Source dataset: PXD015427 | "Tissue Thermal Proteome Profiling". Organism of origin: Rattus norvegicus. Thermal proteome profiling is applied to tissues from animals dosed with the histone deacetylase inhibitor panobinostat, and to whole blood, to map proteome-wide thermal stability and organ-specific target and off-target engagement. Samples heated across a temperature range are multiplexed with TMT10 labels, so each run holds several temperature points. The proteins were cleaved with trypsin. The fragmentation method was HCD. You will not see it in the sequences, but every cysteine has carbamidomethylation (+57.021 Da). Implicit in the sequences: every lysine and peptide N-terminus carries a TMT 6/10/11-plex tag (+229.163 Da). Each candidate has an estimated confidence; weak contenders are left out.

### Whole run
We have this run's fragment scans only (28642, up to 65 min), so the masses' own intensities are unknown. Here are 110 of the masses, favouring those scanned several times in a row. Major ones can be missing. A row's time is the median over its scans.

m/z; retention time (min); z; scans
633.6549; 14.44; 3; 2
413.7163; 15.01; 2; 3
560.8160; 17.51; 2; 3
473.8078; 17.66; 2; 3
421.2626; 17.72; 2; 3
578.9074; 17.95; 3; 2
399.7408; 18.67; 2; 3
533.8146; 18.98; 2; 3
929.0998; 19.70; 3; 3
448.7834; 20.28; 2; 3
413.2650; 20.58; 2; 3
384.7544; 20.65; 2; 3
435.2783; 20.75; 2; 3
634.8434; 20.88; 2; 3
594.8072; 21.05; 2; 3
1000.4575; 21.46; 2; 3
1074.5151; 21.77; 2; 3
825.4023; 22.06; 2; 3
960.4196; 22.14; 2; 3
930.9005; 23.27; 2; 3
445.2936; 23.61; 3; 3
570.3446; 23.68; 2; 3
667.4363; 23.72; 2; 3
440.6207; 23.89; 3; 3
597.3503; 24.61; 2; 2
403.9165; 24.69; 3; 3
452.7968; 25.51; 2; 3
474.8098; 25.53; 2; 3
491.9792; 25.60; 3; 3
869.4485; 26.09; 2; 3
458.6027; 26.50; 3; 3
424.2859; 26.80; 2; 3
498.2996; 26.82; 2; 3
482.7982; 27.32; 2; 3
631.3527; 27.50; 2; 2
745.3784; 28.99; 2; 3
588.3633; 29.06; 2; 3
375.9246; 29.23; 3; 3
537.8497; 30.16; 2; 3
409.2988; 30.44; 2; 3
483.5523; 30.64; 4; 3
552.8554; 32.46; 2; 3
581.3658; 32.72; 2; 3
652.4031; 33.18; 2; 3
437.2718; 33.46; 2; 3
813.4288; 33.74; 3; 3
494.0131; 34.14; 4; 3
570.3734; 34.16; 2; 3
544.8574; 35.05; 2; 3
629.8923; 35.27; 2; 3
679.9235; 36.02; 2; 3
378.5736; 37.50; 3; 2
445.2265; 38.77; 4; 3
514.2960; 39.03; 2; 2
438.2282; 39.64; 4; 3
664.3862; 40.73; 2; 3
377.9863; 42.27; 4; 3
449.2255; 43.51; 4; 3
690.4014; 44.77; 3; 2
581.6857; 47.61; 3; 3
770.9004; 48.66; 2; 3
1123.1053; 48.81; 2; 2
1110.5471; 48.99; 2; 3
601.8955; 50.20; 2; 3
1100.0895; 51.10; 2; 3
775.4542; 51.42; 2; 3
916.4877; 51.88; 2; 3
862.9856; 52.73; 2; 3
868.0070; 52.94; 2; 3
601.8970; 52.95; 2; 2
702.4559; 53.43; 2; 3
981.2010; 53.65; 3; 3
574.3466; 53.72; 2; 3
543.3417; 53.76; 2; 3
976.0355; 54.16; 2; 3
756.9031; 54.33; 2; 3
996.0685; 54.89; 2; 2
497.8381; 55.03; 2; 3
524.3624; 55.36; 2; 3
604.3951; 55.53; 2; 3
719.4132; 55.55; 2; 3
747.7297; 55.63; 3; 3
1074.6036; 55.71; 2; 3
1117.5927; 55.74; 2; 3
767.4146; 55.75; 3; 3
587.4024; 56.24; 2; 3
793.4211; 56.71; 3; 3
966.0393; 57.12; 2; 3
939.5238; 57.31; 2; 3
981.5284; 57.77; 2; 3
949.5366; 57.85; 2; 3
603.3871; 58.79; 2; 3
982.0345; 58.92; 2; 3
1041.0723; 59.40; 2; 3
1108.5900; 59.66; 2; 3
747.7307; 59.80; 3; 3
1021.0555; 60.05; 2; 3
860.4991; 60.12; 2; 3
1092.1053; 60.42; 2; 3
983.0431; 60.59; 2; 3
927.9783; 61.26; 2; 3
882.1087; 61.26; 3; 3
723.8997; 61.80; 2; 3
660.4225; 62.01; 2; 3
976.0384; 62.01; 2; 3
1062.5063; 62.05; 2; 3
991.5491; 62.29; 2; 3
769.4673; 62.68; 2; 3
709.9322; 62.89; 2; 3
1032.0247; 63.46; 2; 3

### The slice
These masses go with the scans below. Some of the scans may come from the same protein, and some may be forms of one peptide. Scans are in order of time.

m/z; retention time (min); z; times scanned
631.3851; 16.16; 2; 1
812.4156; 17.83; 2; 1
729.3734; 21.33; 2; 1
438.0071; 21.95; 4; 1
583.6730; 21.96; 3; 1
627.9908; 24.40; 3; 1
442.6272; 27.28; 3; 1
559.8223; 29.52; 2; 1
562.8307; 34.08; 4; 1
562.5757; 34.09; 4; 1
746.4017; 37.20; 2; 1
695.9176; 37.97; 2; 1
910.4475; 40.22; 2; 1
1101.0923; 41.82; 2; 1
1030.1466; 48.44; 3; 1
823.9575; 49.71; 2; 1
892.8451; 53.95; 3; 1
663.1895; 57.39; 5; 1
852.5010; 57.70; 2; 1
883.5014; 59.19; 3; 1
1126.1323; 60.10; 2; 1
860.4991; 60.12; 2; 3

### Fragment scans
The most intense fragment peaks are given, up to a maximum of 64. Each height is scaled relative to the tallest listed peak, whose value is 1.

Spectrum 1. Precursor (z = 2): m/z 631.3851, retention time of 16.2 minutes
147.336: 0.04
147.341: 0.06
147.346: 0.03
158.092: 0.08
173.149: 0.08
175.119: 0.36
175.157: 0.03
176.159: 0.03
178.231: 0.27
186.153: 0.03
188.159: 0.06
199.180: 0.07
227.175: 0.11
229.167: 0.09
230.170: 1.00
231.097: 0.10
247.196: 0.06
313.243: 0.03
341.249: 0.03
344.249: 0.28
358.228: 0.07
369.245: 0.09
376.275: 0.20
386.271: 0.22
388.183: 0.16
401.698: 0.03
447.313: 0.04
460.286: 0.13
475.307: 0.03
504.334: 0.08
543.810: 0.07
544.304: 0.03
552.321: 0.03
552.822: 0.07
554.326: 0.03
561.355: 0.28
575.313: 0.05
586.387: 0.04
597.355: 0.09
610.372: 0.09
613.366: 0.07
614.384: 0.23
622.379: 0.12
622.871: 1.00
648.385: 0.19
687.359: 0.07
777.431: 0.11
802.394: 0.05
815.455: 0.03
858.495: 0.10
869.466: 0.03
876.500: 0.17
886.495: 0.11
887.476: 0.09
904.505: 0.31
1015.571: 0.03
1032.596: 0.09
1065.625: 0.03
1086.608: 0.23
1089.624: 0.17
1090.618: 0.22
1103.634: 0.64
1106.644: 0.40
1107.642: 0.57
Best candidate: RVESGGAK
Match probability: 99%
Close rivals: nothing close
Source protein: Protein CASC3 (Casc3, Q8K3X0)
Peak annotations: 230.170 cleaved tag, 376.275 y1, 386.271 b1, 447.313 y2, 504.334 y3, 561.355 y4, 586.387 a3, 597.355 b3-NH3, 614.384 b3, 622.379 parent-H2O^2, 622.871 parent-NH3^2, 648.385 y5, 777.431 y6, 815.455 b6, 858.495 y7-H2O, 869.466 b7-NH3, 876.500 y7, 886.495 b7

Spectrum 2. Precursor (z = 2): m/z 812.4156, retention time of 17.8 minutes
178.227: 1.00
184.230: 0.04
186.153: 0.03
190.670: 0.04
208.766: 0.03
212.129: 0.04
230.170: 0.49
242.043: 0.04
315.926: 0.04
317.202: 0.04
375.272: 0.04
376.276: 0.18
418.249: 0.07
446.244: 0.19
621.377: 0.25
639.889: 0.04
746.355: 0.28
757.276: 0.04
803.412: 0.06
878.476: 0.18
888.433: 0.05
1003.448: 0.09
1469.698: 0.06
Best candidate: SEANDAADSSAK
Match probability: 99%
Close rivals: nothing close
Source protein: Protein CASC3 (Casc3, Q8K3X0)
Peak annotations: 230.170 cleaved tag, 317.202 b1, 376.276 y1, 418.249 a2, 446.244 b2, 621.377 y4, 746.355 b5, 803.412 parent-H2O^2, 878.476 y7, 888.433 b7, 1003.448 b8

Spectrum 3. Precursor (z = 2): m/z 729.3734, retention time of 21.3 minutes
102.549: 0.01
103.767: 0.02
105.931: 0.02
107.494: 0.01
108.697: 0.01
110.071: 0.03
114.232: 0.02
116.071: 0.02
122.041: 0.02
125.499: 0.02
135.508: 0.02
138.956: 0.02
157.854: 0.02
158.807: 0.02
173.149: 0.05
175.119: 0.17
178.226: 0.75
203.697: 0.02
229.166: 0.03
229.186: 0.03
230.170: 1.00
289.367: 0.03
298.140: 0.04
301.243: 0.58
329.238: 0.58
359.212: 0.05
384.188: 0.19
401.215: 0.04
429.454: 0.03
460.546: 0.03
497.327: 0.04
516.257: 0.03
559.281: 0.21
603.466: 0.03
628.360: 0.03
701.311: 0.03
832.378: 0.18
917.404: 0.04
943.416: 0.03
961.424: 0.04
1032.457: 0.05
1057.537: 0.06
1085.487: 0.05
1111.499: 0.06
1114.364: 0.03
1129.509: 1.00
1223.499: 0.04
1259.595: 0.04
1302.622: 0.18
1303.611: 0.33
Best candidate: VPAEGSEGTPER
Match probability: 99%
Close rivals: nothing close
Source protein: Ectopic P-granules 5 autophagy tethering factor (Epg5, A0A0G2JZ84)
Peak annotations: 175.119 y1, 230.170 cleaved tag, 298.140 int(PAE), 301.243 a1, 329.238 b1, 384.188 y3-NH3, 401.215 y3, 497.327 b3, 559.281 y5, 832.378 y8, 943.416 y9-H2O, 961.424 y9, 1032.457 y10, 1057.537 b9, 1111.499 y11-H2O, 1129.509 y11

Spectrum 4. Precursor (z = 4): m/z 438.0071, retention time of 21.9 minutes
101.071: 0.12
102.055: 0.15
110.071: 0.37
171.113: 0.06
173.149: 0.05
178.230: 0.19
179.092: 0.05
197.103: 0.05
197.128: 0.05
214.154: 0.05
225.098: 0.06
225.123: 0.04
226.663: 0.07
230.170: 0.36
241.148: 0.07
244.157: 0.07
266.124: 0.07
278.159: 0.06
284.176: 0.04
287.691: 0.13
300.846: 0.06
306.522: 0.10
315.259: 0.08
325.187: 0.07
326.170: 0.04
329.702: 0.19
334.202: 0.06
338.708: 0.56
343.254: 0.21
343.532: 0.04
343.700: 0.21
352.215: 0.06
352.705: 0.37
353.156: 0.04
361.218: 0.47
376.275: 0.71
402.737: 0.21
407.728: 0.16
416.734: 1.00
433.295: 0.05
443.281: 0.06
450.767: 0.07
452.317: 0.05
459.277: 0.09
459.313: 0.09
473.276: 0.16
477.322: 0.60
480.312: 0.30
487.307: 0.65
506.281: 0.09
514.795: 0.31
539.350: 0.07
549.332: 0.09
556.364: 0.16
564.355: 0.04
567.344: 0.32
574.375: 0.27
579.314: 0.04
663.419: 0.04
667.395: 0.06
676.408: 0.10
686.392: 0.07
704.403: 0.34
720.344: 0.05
Best candidate: LHSHQLTEPTK
Match probability: 99%
Close rivals: nothing close
Source protein: Tripartite motif protein 16 (Predicted) (Trim16_predicted, A6HFC4)
Peak annotations: 101.071 imm. Q, 102.055 imm. E, 110.071 imm. H, 197.103 int(HS-CO), 225.098 int(HS), 230.170 cleaved tag, 266.124 int(HQ), 278.159 b5^3, 284.176 b3^2, 287.691 y3^2, 315.259 a1, 343.254 b1, 343.700 b4-H2O^2, 352.215 y4^2, 352.705 b4^2, 353.156 int(SHQ), 376.275 y1, 402.737 y5^2, 407.728 b5-H2O^2, 416.734 b5^2, 450.767 y6-NH3^2, 452.317 a2, 459.277 y6^2, 459.313 y2-H2O, 473.276 b6^2, 477.322 y2, 480.312 b2, 514.795 b7-H2O^2, 539.350 a3, 549.332 b3-H2O, 556.364 y3-H2O, 567.344 b3, 574.375 y3, 579.314 b8-H2O^2, 676.408 a4, 686.392 b4-H2O, 704.403 b4

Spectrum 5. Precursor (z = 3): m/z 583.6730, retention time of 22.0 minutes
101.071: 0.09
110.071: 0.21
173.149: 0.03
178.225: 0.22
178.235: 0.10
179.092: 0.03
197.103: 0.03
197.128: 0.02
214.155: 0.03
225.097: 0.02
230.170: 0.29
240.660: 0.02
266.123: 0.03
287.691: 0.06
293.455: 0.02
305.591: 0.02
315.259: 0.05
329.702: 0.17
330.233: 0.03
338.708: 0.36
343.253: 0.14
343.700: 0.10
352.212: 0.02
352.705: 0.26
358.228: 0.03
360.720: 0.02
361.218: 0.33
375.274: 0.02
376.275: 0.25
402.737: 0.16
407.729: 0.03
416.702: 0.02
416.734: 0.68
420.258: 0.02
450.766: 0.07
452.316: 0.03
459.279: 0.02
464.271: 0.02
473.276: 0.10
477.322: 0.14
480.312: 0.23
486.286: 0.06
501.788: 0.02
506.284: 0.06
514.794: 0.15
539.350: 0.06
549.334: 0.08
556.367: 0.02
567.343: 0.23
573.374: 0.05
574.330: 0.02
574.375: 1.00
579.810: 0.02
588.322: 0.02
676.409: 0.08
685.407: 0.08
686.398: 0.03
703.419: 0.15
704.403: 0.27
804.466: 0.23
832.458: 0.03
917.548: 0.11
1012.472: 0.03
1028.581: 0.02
The same neutral mass as scan 4, at another charge and at about the same time. Shared peaks include scan 4's b6^2, y1, y2, y3, y3^2, y4^2, y5^2 and y6^2.
Best candidate: LHSHQLTEPTK
Match probability: 99%
Close rivals: nothing close
Source protein: Tripartite motif protein 16 (Predicted) (Trim16_predicted, A6HFC4)
Peak annotations: 101.071 imm. Q, 110.071 imm. H, 197.103 int(HS-CO), 225.097 int(HS), 230.170 cleaved tag, 240.660 b2^2, 266.123 int(HQ), 287.691 y3^2, 315.259 a1, 343.253 b1, 343.700 b4-H2O^2, 352.212 y4^2, 352.705 b4^2, 376.275 y1, 402.737 y5^2, 407.729 b5-H2O^2, 416.734 b5^2, 450.766 y6-NH3^2, 452.316 a2, 459.279 y6^2, 464.271 b6-H2O^2, 473.276 b6^2, 477.322 y2, 480.312 b2, 514.794 b7-H2O^2, 539.350 a3, 549.334 b3-H2O, 556.367 y3-H2O, 567.343 b3, 574.375 y3, 579.810 b8-NH3^2, 588.322 b8^2, 676.409 a4, 685.407 y4-H2O, 686.398 b4-H2O, 703.419 y4, 704.403 b4, 804.466 y5, 832.458 b5, 917.548 y6, 1028.581 b7-H2O

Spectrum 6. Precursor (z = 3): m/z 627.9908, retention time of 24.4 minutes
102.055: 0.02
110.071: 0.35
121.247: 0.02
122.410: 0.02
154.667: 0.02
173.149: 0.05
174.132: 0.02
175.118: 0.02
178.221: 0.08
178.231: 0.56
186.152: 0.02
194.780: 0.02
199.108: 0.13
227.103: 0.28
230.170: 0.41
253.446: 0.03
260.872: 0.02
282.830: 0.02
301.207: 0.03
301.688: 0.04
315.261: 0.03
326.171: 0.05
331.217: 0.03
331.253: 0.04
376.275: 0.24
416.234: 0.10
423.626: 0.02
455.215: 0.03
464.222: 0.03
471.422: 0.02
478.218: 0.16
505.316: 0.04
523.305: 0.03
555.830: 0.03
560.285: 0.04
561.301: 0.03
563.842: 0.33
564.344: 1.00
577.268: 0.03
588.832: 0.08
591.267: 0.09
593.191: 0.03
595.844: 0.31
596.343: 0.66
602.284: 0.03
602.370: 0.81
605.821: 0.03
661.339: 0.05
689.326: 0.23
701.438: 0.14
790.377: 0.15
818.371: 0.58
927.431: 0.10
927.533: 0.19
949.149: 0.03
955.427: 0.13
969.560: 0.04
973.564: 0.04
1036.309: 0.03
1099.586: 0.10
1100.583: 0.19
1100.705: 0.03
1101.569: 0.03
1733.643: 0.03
Best candidate: ADGSEEHPEVPEK
Match probability: 99%
Close rivals: nothing close
Source protein: TELO2-interacting protein 2 (Tti2, Q66H56)
Peak annotations: 102.055 imm. E, 110.071 imm. H, 230.170 cleaved tag, 301.207 b1, 301.688 y3^2, 326.171 int(PEV), 376.275 y1, 416.234 b2, 455.215 int(EVPE), 478.218 b7^2, 505.316 y2, 560.285 b4, 591.267 b9^2, 602.370 y3, 661.339 a5, 689.326 b5, 701.438 y4, 790.377 a6, 818.371 b6, 927.431 a7, 927.533 y6, 955.427 b7

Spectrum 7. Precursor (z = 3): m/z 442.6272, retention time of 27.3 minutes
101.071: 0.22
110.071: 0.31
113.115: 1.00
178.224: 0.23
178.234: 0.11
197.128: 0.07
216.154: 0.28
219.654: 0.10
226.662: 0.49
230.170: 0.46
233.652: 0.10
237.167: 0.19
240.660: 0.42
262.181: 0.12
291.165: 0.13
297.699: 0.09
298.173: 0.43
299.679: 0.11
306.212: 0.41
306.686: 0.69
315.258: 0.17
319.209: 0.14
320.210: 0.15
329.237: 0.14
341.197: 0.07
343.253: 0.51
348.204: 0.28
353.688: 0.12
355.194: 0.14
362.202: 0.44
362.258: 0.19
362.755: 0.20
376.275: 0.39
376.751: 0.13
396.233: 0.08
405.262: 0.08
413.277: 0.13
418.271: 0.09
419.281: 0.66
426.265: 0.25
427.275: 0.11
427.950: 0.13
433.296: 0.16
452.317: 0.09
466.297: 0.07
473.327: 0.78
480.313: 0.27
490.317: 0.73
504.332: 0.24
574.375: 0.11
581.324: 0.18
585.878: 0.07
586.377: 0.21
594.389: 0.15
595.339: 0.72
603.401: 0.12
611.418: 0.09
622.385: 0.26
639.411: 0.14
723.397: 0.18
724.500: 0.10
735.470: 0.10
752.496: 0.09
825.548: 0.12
Best candidate: RGPVLTPK
Match probability: 95%
Close rivals: nothing close
Source protein: Zinc finger CCCH domain-containing protein 14 (Zc3h14, Q7TMD5)
Peak annotations: 230.170 cleaved tag, 237.167 y2^2, 320.210 b4^2, 376.275 y1, 376.751 b5^2, 418.271 b6-H2O^2, 426.265 b2-NH3, 427.275 b6^2, 473.327 y2, 574.375 y3, 611.418 a4, 622.385 b4-NH3, 639.411 b4, 724.500 a5, 735.470 b5-NH3, 752.496 b5

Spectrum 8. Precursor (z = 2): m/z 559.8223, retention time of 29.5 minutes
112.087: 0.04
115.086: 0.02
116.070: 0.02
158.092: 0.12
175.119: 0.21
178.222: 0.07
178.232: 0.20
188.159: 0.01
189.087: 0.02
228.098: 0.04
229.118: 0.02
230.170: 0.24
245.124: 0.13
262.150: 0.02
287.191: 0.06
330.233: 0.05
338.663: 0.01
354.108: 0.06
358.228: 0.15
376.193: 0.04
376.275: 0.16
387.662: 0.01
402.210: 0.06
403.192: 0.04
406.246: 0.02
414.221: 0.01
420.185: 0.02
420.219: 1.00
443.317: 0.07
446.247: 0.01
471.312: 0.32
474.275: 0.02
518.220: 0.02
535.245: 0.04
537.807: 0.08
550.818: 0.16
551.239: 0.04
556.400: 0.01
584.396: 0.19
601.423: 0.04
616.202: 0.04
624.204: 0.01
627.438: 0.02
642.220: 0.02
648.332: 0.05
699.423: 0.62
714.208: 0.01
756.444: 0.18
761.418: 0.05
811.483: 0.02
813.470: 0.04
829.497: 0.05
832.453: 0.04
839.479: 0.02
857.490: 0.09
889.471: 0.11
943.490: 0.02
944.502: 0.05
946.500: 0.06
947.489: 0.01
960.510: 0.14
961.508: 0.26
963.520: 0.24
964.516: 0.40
Best candidate: GALLDGTSR
Match probability: 99%
Close rivals: nothing close
Source protein: Alcohol dehydrogenase 1 (Adh1, P06757)
Peak annotations: 112.087 imm. R-NH3, 158.092 y1-NH3, 175.119 y1, 189.087 int(TS), 229.118 int(LD), 230.170 cleaved tag, 245.124 y2-NH3, 262.150 y2, 287.191 b1, 330.233 a2, 358.228 b2, 402.210 y4-H2O, 403.192 y4-NH3, 420.219 y4, 443.317 a3, 471.312 b3, 518.220 y5-NH3, 535.245 y5, 550.818 parent-H2O^2, 556.400 a4, 584.396 b4, 648.332 y6, 699.423 b5, 756.444 b6, 761.418 y7, 829.497 a7, 832.453 y8, 839.479 b7-H2O, 857.490 b7

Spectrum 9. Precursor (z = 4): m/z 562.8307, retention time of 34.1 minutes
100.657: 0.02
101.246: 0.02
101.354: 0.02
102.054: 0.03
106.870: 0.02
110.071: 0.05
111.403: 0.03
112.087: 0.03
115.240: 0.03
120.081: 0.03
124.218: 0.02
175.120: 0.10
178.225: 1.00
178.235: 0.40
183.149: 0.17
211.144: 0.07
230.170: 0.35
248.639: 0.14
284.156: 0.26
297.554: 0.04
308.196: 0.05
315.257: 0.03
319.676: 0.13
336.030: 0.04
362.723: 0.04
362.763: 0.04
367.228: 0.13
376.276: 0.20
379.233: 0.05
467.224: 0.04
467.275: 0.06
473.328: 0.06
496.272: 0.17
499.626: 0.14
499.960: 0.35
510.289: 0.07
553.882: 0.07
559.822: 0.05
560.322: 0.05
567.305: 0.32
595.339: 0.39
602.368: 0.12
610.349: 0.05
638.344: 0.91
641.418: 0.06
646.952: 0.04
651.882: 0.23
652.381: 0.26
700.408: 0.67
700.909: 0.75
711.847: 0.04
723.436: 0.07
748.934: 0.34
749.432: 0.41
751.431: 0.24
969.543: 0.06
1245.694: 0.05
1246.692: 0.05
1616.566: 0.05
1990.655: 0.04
Best candidate: HEAAIPPLAVSSSRPEK as its M+1 isotope
Match probability: 90%
Close rivals: nothing close
Source protein: Zinc finger CCCH domain-containing protein 14 (Zc3h14, Q7TMD5)
Peak annotations: 102.054 imm. E, 110.071 imm. H, 112.087 imm. R-NH3, 183.149 int(IP-CO), 211.144 int(IP), 230.170 cleaved tag, 248.639 b2^2, 284.156 b3^2, 308.196 int(IPP), 319.676 b4^2, 367.228 b1, 376.276 y1, 379.233 int(AIPP), 467.275 y11^3, 496.272 b2, 499.626 y12^3, 499.960 y12^3 iso1, 510.289 y7^2, 559.822 y8^2, 560.322 y8^2 iso1, 567.305 b3, 595.339 y9^2, 602.368 y3, 610.349 a4, 638.344 b4, 651.882 y10^2, 652.381 y10^2 iso1, 700.408 y11^2, 700.909 y11^2 iso1, 723.436 a5, 748.934 y12^2, 749.432 y12^2 iso1, 751.431 b5

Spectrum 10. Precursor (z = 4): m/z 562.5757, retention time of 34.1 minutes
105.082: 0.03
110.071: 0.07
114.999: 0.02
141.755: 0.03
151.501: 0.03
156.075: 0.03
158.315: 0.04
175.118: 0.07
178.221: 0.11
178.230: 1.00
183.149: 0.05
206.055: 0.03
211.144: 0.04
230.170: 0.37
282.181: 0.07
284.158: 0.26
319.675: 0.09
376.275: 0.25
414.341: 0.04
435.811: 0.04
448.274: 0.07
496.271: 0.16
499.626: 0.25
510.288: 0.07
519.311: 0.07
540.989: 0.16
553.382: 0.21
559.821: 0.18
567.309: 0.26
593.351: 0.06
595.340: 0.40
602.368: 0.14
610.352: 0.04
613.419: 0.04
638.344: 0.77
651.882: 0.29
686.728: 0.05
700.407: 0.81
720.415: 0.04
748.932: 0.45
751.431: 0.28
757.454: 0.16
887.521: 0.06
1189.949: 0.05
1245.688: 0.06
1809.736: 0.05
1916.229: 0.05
Best candidate: HEAAIPPLAVSSSRPEK
Match probability: 99%
Close rivals: nothing close
Source protein: Zinc finger CCCH domain-containing protein 14 (Zc3h14, Q7TMD5)
Peak annotations: 110.071 imm. H, 183.149 int(IP-CO), 211.144 int(IP), 230.170 cleaved tag, 282.181 int(AIP), 284.158 b3^2, 319.675 b4^2, 376.275 y1, 496.271 b2, 499.626 y12^3, 510.288 y7^2, 559.821 y8^2, 567.309 b3, 595.340 y9^2, 602.368 y3, 610.352 a4, 638.344 b4, 651.882 y10^2, 700.407 y11^2, 748.932 y12^2, 751.431 b5

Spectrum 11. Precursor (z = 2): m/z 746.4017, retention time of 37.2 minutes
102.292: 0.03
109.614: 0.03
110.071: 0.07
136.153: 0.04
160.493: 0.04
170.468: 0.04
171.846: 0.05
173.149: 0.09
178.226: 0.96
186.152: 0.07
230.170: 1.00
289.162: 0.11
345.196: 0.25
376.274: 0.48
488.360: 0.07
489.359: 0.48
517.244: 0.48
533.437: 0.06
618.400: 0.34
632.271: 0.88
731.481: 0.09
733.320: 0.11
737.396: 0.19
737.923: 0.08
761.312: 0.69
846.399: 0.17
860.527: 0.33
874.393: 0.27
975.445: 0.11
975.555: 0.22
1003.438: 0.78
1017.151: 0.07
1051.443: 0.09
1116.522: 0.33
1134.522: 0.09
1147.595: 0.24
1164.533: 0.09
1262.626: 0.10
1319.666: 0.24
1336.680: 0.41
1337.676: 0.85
Best candidate: DGDDEIELK
Match probability: 99%
Close rivals: nothing close
Source protein: Ectopic P-granules 5 autophagy tethering factor (Epg5, A0A0G2JZ84)
Peak annotations: 230.170 cleaved tag, 345.196 b1, 376.274 y1, 489.359 y2, 517.244 b3, 618.400 y3, 632.271 b4, 731.481 y4, 733.320 a5, 737.396 parent-H2O^2, 761.312 b5, 846.399 a6, 860.527 y5, 874.393 b6, 975.445 a7, 975.555 y6, 1003.438 b7, 1116.522 b8, 1147.595 y8

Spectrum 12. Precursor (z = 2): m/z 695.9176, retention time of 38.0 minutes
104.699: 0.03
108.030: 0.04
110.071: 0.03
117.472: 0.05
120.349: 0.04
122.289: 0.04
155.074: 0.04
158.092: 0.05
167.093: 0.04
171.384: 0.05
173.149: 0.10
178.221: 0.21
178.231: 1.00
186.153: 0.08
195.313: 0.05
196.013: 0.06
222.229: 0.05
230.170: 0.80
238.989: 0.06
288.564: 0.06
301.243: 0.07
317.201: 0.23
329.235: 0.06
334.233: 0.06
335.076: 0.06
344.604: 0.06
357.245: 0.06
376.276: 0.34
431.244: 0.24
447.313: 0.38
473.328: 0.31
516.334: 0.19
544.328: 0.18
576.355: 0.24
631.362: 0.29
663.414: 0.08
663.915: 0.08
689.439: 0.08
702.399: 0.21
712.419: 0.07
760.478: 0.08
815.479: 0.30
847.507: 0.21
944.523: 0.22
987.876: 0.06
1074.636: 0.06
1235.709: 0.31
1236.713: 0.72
Best candidate: SNLSALEAK
Match probability: 99%
Close rivals: nothing close
Source protein: Transport and golgi organization 6 homolog (Has3, A0A0G2JYH9)
Peak annotations: 230.170 cleaved tag, 317.201 b1, 376.276 y1, 431.244 b2, 447.313 y2, 516.334 a3, 544.328 b3, 576.355 y3, 631.362 b4, 689.439 y4, 702.399 b5, 760.478 y5, 815.479 b6, 847.507 y6, 944.523 b7, 1074.636 y8

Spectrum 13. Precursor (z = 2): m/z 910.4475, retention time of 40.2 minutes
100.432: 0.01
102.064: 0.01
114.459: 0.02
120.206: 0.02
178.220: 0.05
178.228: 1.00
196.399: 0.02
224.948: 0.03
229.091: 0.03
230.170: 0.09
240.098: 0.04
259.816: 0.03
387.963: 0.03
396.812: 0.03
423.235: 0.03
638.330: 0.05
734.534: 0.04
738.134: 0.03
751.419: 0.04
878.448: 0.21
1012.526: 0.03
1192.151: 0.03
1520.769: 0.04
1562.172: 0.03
Best candidate: GYTSIFNM[+15.9949]ETQQR
Match probability: 90%
Close rivals: nothing close
Source protein: Striatin (Strn, P70483)
Peak annotations: 230.170 cleaved tag, 638.330 b4, 751.419 b5, 878.448 parent-CH4SO^2, 1012.526 b7

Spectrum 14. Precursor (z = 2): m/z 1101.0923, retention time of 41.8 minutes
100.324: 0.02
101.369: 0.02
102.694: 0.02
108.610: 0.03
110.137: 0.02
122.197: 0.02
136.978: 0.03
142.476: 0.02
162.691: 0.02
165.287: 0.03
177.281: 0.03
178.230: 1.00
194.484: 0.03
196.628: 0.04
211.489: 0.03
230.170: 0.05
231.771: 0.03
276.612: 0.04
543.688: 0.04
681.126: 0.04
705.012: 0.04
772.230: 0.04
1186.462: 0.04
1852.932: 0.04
Best candidate: not identified

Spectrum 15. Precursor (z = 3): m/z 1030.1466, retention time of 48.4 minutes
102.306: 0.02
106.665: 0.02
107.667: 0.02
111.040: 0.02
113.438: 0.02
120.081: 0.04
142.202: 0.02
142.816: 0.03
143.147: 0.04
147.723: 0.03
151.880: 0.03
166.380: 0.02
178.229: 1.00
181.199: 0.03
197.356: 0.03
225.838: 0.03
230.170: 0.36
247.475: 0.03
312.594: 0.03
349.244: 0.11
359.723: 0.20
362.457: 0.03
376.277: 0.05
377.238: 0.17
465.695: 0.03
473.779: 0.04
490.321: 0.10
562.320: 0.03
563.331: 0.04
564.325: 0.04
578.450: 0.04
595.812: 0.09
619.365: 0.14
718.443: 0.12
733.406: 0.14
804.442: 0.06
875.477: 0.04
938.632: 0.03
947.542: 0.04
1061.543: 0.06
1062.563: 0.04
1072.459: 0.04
Best candidate: FLENAAADFSDEDEDEDIDGREK
Match probability: 99%
Close rivals: nothing close
Source protein: Striatin (Strn, P70483)
Peak annotations: 120.081 imm. F, 230.170 cleaved tag, 349.244 a1, 359.723 y4^2, 376.277 y1, 377.238 b1, 473.779 y6^2, 490.321 b2, 595.812 y8^2, 619.365 b3, 718.443 y4, 733.406 b4, 804.442 b5, 875.477 b6, 1061.543 b8

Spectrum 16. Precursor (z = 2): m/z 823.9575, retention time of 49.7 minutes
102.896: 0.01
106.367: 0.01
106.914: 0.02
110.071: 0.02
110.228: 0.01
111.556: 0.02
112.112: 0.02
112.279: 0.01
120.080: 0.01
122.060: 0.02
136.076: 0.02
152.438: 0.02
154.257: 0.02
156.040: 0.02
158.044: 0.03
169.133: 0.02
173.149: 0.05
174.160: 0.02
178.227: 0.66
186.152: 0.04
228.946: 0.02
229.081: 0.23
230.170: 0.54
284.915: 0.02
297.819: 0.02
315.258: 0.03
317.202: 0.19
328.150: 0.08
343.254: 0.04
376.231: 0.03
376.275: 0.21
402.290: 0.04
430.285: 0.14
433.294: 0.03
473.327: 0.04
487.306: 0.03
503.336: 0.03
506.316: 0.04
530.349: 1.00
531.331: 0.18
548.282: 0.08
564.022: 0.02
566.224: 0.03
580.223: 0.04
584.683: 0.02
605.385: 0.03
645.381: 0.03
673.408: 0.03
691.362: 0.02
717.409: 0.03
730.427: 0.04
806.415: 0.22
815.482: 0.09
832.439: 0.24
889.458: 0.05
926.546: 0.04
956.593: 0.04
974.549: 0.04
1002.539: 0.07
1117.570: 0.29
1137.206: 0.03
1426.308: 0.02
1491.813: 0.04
Best candidate: SITWDGLDPGK
Match probability: 99%
Close rivals: nothing close
Source protein: Phosphatidylethanolamine binding protein 2 (Pbp2, M0RB80)
Peak annotations: 230.170 cleaved tag, 317.202 b1, 376.275 y1, 402.290 a2, 430.285 b2, 433.294 y2, 503.336 a3, 530.349 y3, 531.331 b3, 645.381 y4, 717.409 b4, 815.482 y6, 832.439 b5, 889.458 b6, 974.549 a7, 1002.539 b7, 1117.570 b8

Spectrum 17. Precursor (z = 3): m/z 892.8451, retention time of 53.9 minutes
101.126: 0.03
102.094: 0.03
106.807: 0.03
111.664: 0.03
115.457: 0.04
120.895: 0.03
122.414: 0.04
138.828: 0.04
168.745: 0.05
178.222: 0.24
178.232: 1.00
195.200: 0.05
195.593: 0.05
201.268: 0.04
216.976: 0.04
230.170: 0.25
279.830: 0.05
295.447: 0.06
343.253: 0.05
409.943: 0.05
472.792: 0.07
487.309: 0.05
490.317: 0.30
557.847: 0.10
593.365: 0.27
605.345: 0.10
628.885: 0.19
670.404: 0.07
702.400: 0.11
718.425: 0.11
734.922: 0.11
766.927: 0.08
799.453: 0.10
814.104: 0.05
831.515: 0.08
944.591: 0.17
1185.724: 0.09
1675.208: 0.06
Best candidate: KIEDLGAAM[+15.9949]EEALILDNK
Match probability: 99%
Close rivals: nothing close
Source protein: Spectrin alpha chain, non-erythrocytic 1 (Sptan1, P16086)
Peak annotations: 230.170 cleaved tag, 472.792 b4^2, 490.317 y2, 557.847 b6^2, 593.365 b7^2, 605.345 y3, 628.885 b8^2, 702.400 b9^2, 718.425 y4, 766.927 b10^2, 831.515 y5, 944.591 b4, 1185.724 b7

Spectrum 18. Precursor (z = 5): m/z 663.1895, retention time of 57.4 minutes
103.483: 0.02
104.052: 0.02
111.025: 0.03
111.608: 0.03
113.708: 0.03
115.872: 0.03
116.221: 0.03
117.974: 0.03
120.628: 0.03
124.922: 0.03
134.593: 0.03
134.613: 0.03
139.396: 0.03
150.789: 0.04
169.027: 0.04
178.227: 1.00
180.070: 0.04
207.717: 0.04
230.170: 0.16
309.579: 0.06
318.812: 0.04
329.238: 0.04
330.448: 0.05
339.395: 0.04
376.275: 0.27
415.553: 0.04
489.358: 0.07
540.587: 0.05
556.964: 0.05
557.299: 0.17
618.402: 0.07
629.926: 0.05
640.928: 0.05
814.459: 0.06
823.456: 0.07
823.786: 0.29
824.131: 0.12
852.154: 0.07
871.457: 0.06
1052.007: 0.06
Best candidate: no peptide assigned

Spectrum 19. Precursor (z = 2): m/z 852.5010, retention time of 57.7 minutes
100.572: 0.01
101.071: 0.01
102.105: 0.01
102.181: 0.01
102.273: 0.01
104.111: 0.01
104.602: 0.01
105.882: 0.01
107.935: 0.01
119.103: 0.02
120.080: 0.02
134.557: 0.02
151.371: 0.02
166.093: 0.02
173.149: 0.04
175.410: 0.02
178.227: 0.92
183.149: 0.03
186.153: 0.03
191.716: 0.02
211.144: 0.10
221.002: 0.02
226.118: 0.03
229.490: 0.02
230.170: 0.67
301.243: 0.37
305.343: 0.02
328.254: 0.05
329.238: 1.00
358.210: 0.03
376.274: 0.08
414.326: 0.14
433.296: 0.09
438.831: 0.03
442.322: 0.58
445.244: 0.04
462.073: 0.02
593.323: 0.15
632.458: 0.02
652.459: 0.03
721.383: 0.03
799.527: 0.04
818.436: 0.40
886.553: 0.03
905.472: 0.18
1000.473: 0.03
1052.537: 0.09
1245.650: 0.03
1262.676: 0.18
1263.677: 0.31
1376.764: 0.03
Best candidate: VIPLFSPQCGK
Match probability: 99%
Close rivals: nothing close
Source protein: Alcohol dehydrogenase 1 (Adh1, P06757)
Peak annotations: 101.071 imm. Q, 120.080 imm. F, 183.149 int(IP-CO), 211.144 int(IP), 226.118 int(PQ), 230.170 cleaved tag, 301.243 a1, 329.238 b1, 358.210 int(PLF), 376.274 y1, 414.326 a2, 433.296 y2, 442.322 b2, 445.244 int(PLFS), 593.323 y3, 652.459 b4, 721.383 y4, 799.527 b5, 818.436 y5, 886.553 b6, 905.472 y6, 1052.537 y7, 1245.650 y9-NH3, 1262.676 y9

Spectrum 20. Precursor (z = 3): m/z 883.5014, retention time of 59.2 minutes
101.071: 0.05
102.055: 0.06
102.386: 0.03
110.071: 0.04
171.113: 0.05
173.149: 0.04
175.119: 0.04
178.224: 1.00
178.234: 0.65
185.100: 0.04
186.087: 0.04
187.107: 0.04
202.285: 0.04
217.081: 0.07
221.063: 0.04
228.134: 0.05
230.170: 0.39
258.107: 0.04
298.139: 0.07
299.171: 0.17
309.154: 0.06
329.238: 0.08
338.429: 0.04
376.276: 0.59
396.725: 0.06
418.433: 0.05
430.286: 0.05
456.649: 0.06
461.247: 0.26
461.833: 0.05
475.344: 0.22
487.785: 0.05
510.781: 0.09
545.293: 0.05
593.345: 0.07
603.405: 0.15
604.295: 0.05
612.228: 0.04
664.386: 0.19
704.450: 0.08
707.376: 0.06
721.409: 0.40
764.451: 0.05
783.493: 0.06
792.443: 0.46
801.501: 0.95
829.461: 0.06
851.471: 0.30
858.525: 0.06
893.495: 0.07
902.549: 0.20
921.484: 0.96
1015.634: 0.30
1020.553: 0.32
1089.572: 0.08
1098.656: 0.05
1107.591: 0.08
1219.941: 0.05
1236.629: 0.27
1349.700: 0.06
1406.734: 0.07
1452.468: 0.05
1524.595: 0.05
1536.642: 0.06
Best candidate: VTYAGAEVSELGQVLTPTQVK
Match probability: 99%
Close rivals: nothing close
Source protein: Phosphatidylethanolamine binding protein 2 (Pbp2, M0RB80)
Peak annotations: 101.071 imm. Q, 102.055 imm. E, 171.113 int(LG), 186.087 int(GQ), 187.107 int(VS), 217.081 int(SE), 228.134 int(QV), 230.170 cleaved tag, 258.107 int(GAE), 299.171 int(LGQ), 329.238 b1, 376.276 y1, 430.286 b2, 475.344 y2, 593.345 b3, 603.405 y3, 664.386 b4, 704.450 y4, 721.409 b5, 764.451 a6, 783.493 y5-H2O, 792.443 b6, 801.501 y5, 893.495 a7, 902.549 y6, 921.484 b7, 1015.634 y7, 1020.553 b8, 1089.572 b9-H2O, 1107.591 b9, 1236.629 b10, 1406.734 b12

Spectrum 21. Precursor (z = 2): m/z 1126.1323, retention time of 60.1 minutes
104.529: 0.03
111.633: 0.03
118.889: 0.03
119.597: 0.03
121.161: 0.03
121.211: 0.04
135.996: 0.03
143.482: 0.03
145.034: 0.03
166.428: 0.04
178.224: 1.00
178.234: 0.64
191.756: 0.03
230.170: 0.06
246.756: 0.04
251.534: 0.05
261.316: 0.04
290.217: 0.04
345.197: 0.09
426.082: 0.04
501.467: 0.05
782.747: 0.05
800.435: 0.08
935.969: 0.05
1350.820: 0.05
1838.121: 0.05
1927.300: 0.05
Best candidate: unidentified

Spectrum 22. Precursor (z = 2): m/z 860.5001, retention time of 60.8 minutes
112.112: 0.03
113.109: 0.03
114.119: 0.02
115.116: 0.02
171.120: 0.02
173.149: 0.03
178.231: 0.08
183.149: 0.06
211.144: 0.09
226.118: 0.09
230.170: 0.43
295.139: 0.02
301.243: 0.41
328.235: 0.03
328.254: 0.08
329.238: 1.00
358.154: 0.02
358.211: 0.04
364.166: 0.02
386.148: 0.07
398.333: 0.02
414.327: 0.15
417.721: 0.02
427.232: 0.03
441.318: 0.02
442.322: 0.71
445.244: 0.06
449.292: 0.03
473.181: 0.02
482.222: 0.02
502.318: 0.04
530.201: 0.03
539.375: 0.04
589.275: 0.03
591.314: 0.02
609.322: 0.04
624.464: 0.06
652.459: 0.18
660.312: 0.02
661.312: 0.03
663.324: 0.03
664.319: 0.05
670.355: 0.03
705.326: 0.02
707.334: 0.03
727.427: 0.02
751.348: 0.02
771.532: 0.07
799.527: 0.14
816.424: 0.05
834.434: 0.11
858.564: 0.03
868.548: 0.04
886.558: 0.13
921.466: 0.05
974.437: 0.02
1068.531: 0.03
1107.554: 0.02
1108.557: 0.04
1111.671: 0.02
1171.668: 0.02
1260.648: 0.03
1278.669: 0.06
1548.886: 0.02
Best candidate: no reliable match

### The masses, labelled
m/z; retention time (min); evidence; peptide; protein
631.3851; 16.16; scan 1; RVESGGAK; Casc3
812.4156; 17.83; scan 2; SEANDAADSSAK; Casc3
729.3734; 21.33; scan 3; VPAEGSEGTPER; Epg5
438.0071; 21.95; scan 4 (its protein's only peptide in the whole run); LHSHQLTEPTK; Tripartite motif protein 16 (Predicted) (A6HFC4) (rests on one peptide)
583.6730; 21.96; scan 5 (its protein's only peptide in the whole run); LHSHQLTEPTK; Tripartite motif protein 16 (Predicted) (A6HFC4) (rests on one peptide)
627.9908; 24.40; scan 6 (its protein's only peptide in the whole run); ADGSEEHPEVPEK; Tti2 (rests on one peptide)
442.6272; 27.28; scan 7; RGPVLTPK; Zc3h14
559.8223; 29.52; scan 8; GALLDGTSR; Adh1
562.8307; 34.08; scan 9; HEAAIPPLAVSSSRPEK as its M+1 isotope; Zc3h14
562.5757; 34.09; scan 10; HEAAIPPLAVSSSRPEK; Zc3h14
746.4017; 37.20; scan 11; DGDDEIELK; Epg5
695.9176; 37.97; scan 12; SNLSALEAK; Has3
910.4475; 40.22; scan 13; GYTSIFNM[+15.9949]ETQQR; Strn
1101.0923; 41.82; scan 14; unknown; -
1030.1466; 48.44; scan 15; FLENAAADFSDEDEDEDIDGREK; Strn
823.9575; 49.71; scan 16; SITWDGLDPGK; Pbp2
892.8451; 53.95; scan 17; KIEDLGAAM[+15.9949]EEALILDNK; Sptan1
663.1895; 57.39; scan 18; unknown; -
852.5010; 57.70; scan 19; VIPLFSPQCGK; Adh1
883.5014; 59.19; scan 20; VTYAGAEVSELGQVLTPTQVK; Pbp2
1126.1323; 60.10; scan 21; unknown; -
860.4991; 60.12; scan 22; unknown; -

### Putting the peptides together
- Scans 1 and 2: 2 peptides of Protein CASC3 (Casc3, Q8K3X0). These scans cover residues 62-69 and 115-126 of its 699 residues.
- Scans 3 and 11: 2 peptides of Ectopic P-granules 5 autophagy tethering factor (Epg5, A0A0G2JZ84). These scans cover residues 110-118 and 1368-1379 of its 2575 residues.
- Scans 7, 9 and 10: 2 peptides of Zinc finger CCCH domain-containing protein 14 (Zc3h14, Q7TMD5). These scans cover residues 110-126 and 660-667 of its 736 residues.
- Scans 8 and 19: 2 peptides of Alcohol dehydrogenase 1 (Adh1, P06757). These scans cover residues 90-100 and 123-131 of its 376 residues.
- Scans 13 and 15: 2 peptides of Striatin (Strn, P70483). These scans cover residues 236-258 and 637-649 of its 780 residues.
- Scans 16 and 20: 2 peptides of Phosphatidylethanolamine binding protein 2 (Pbp2, M0RB80). These scans cover residues 27-47 and 52-62 of its 187 residues.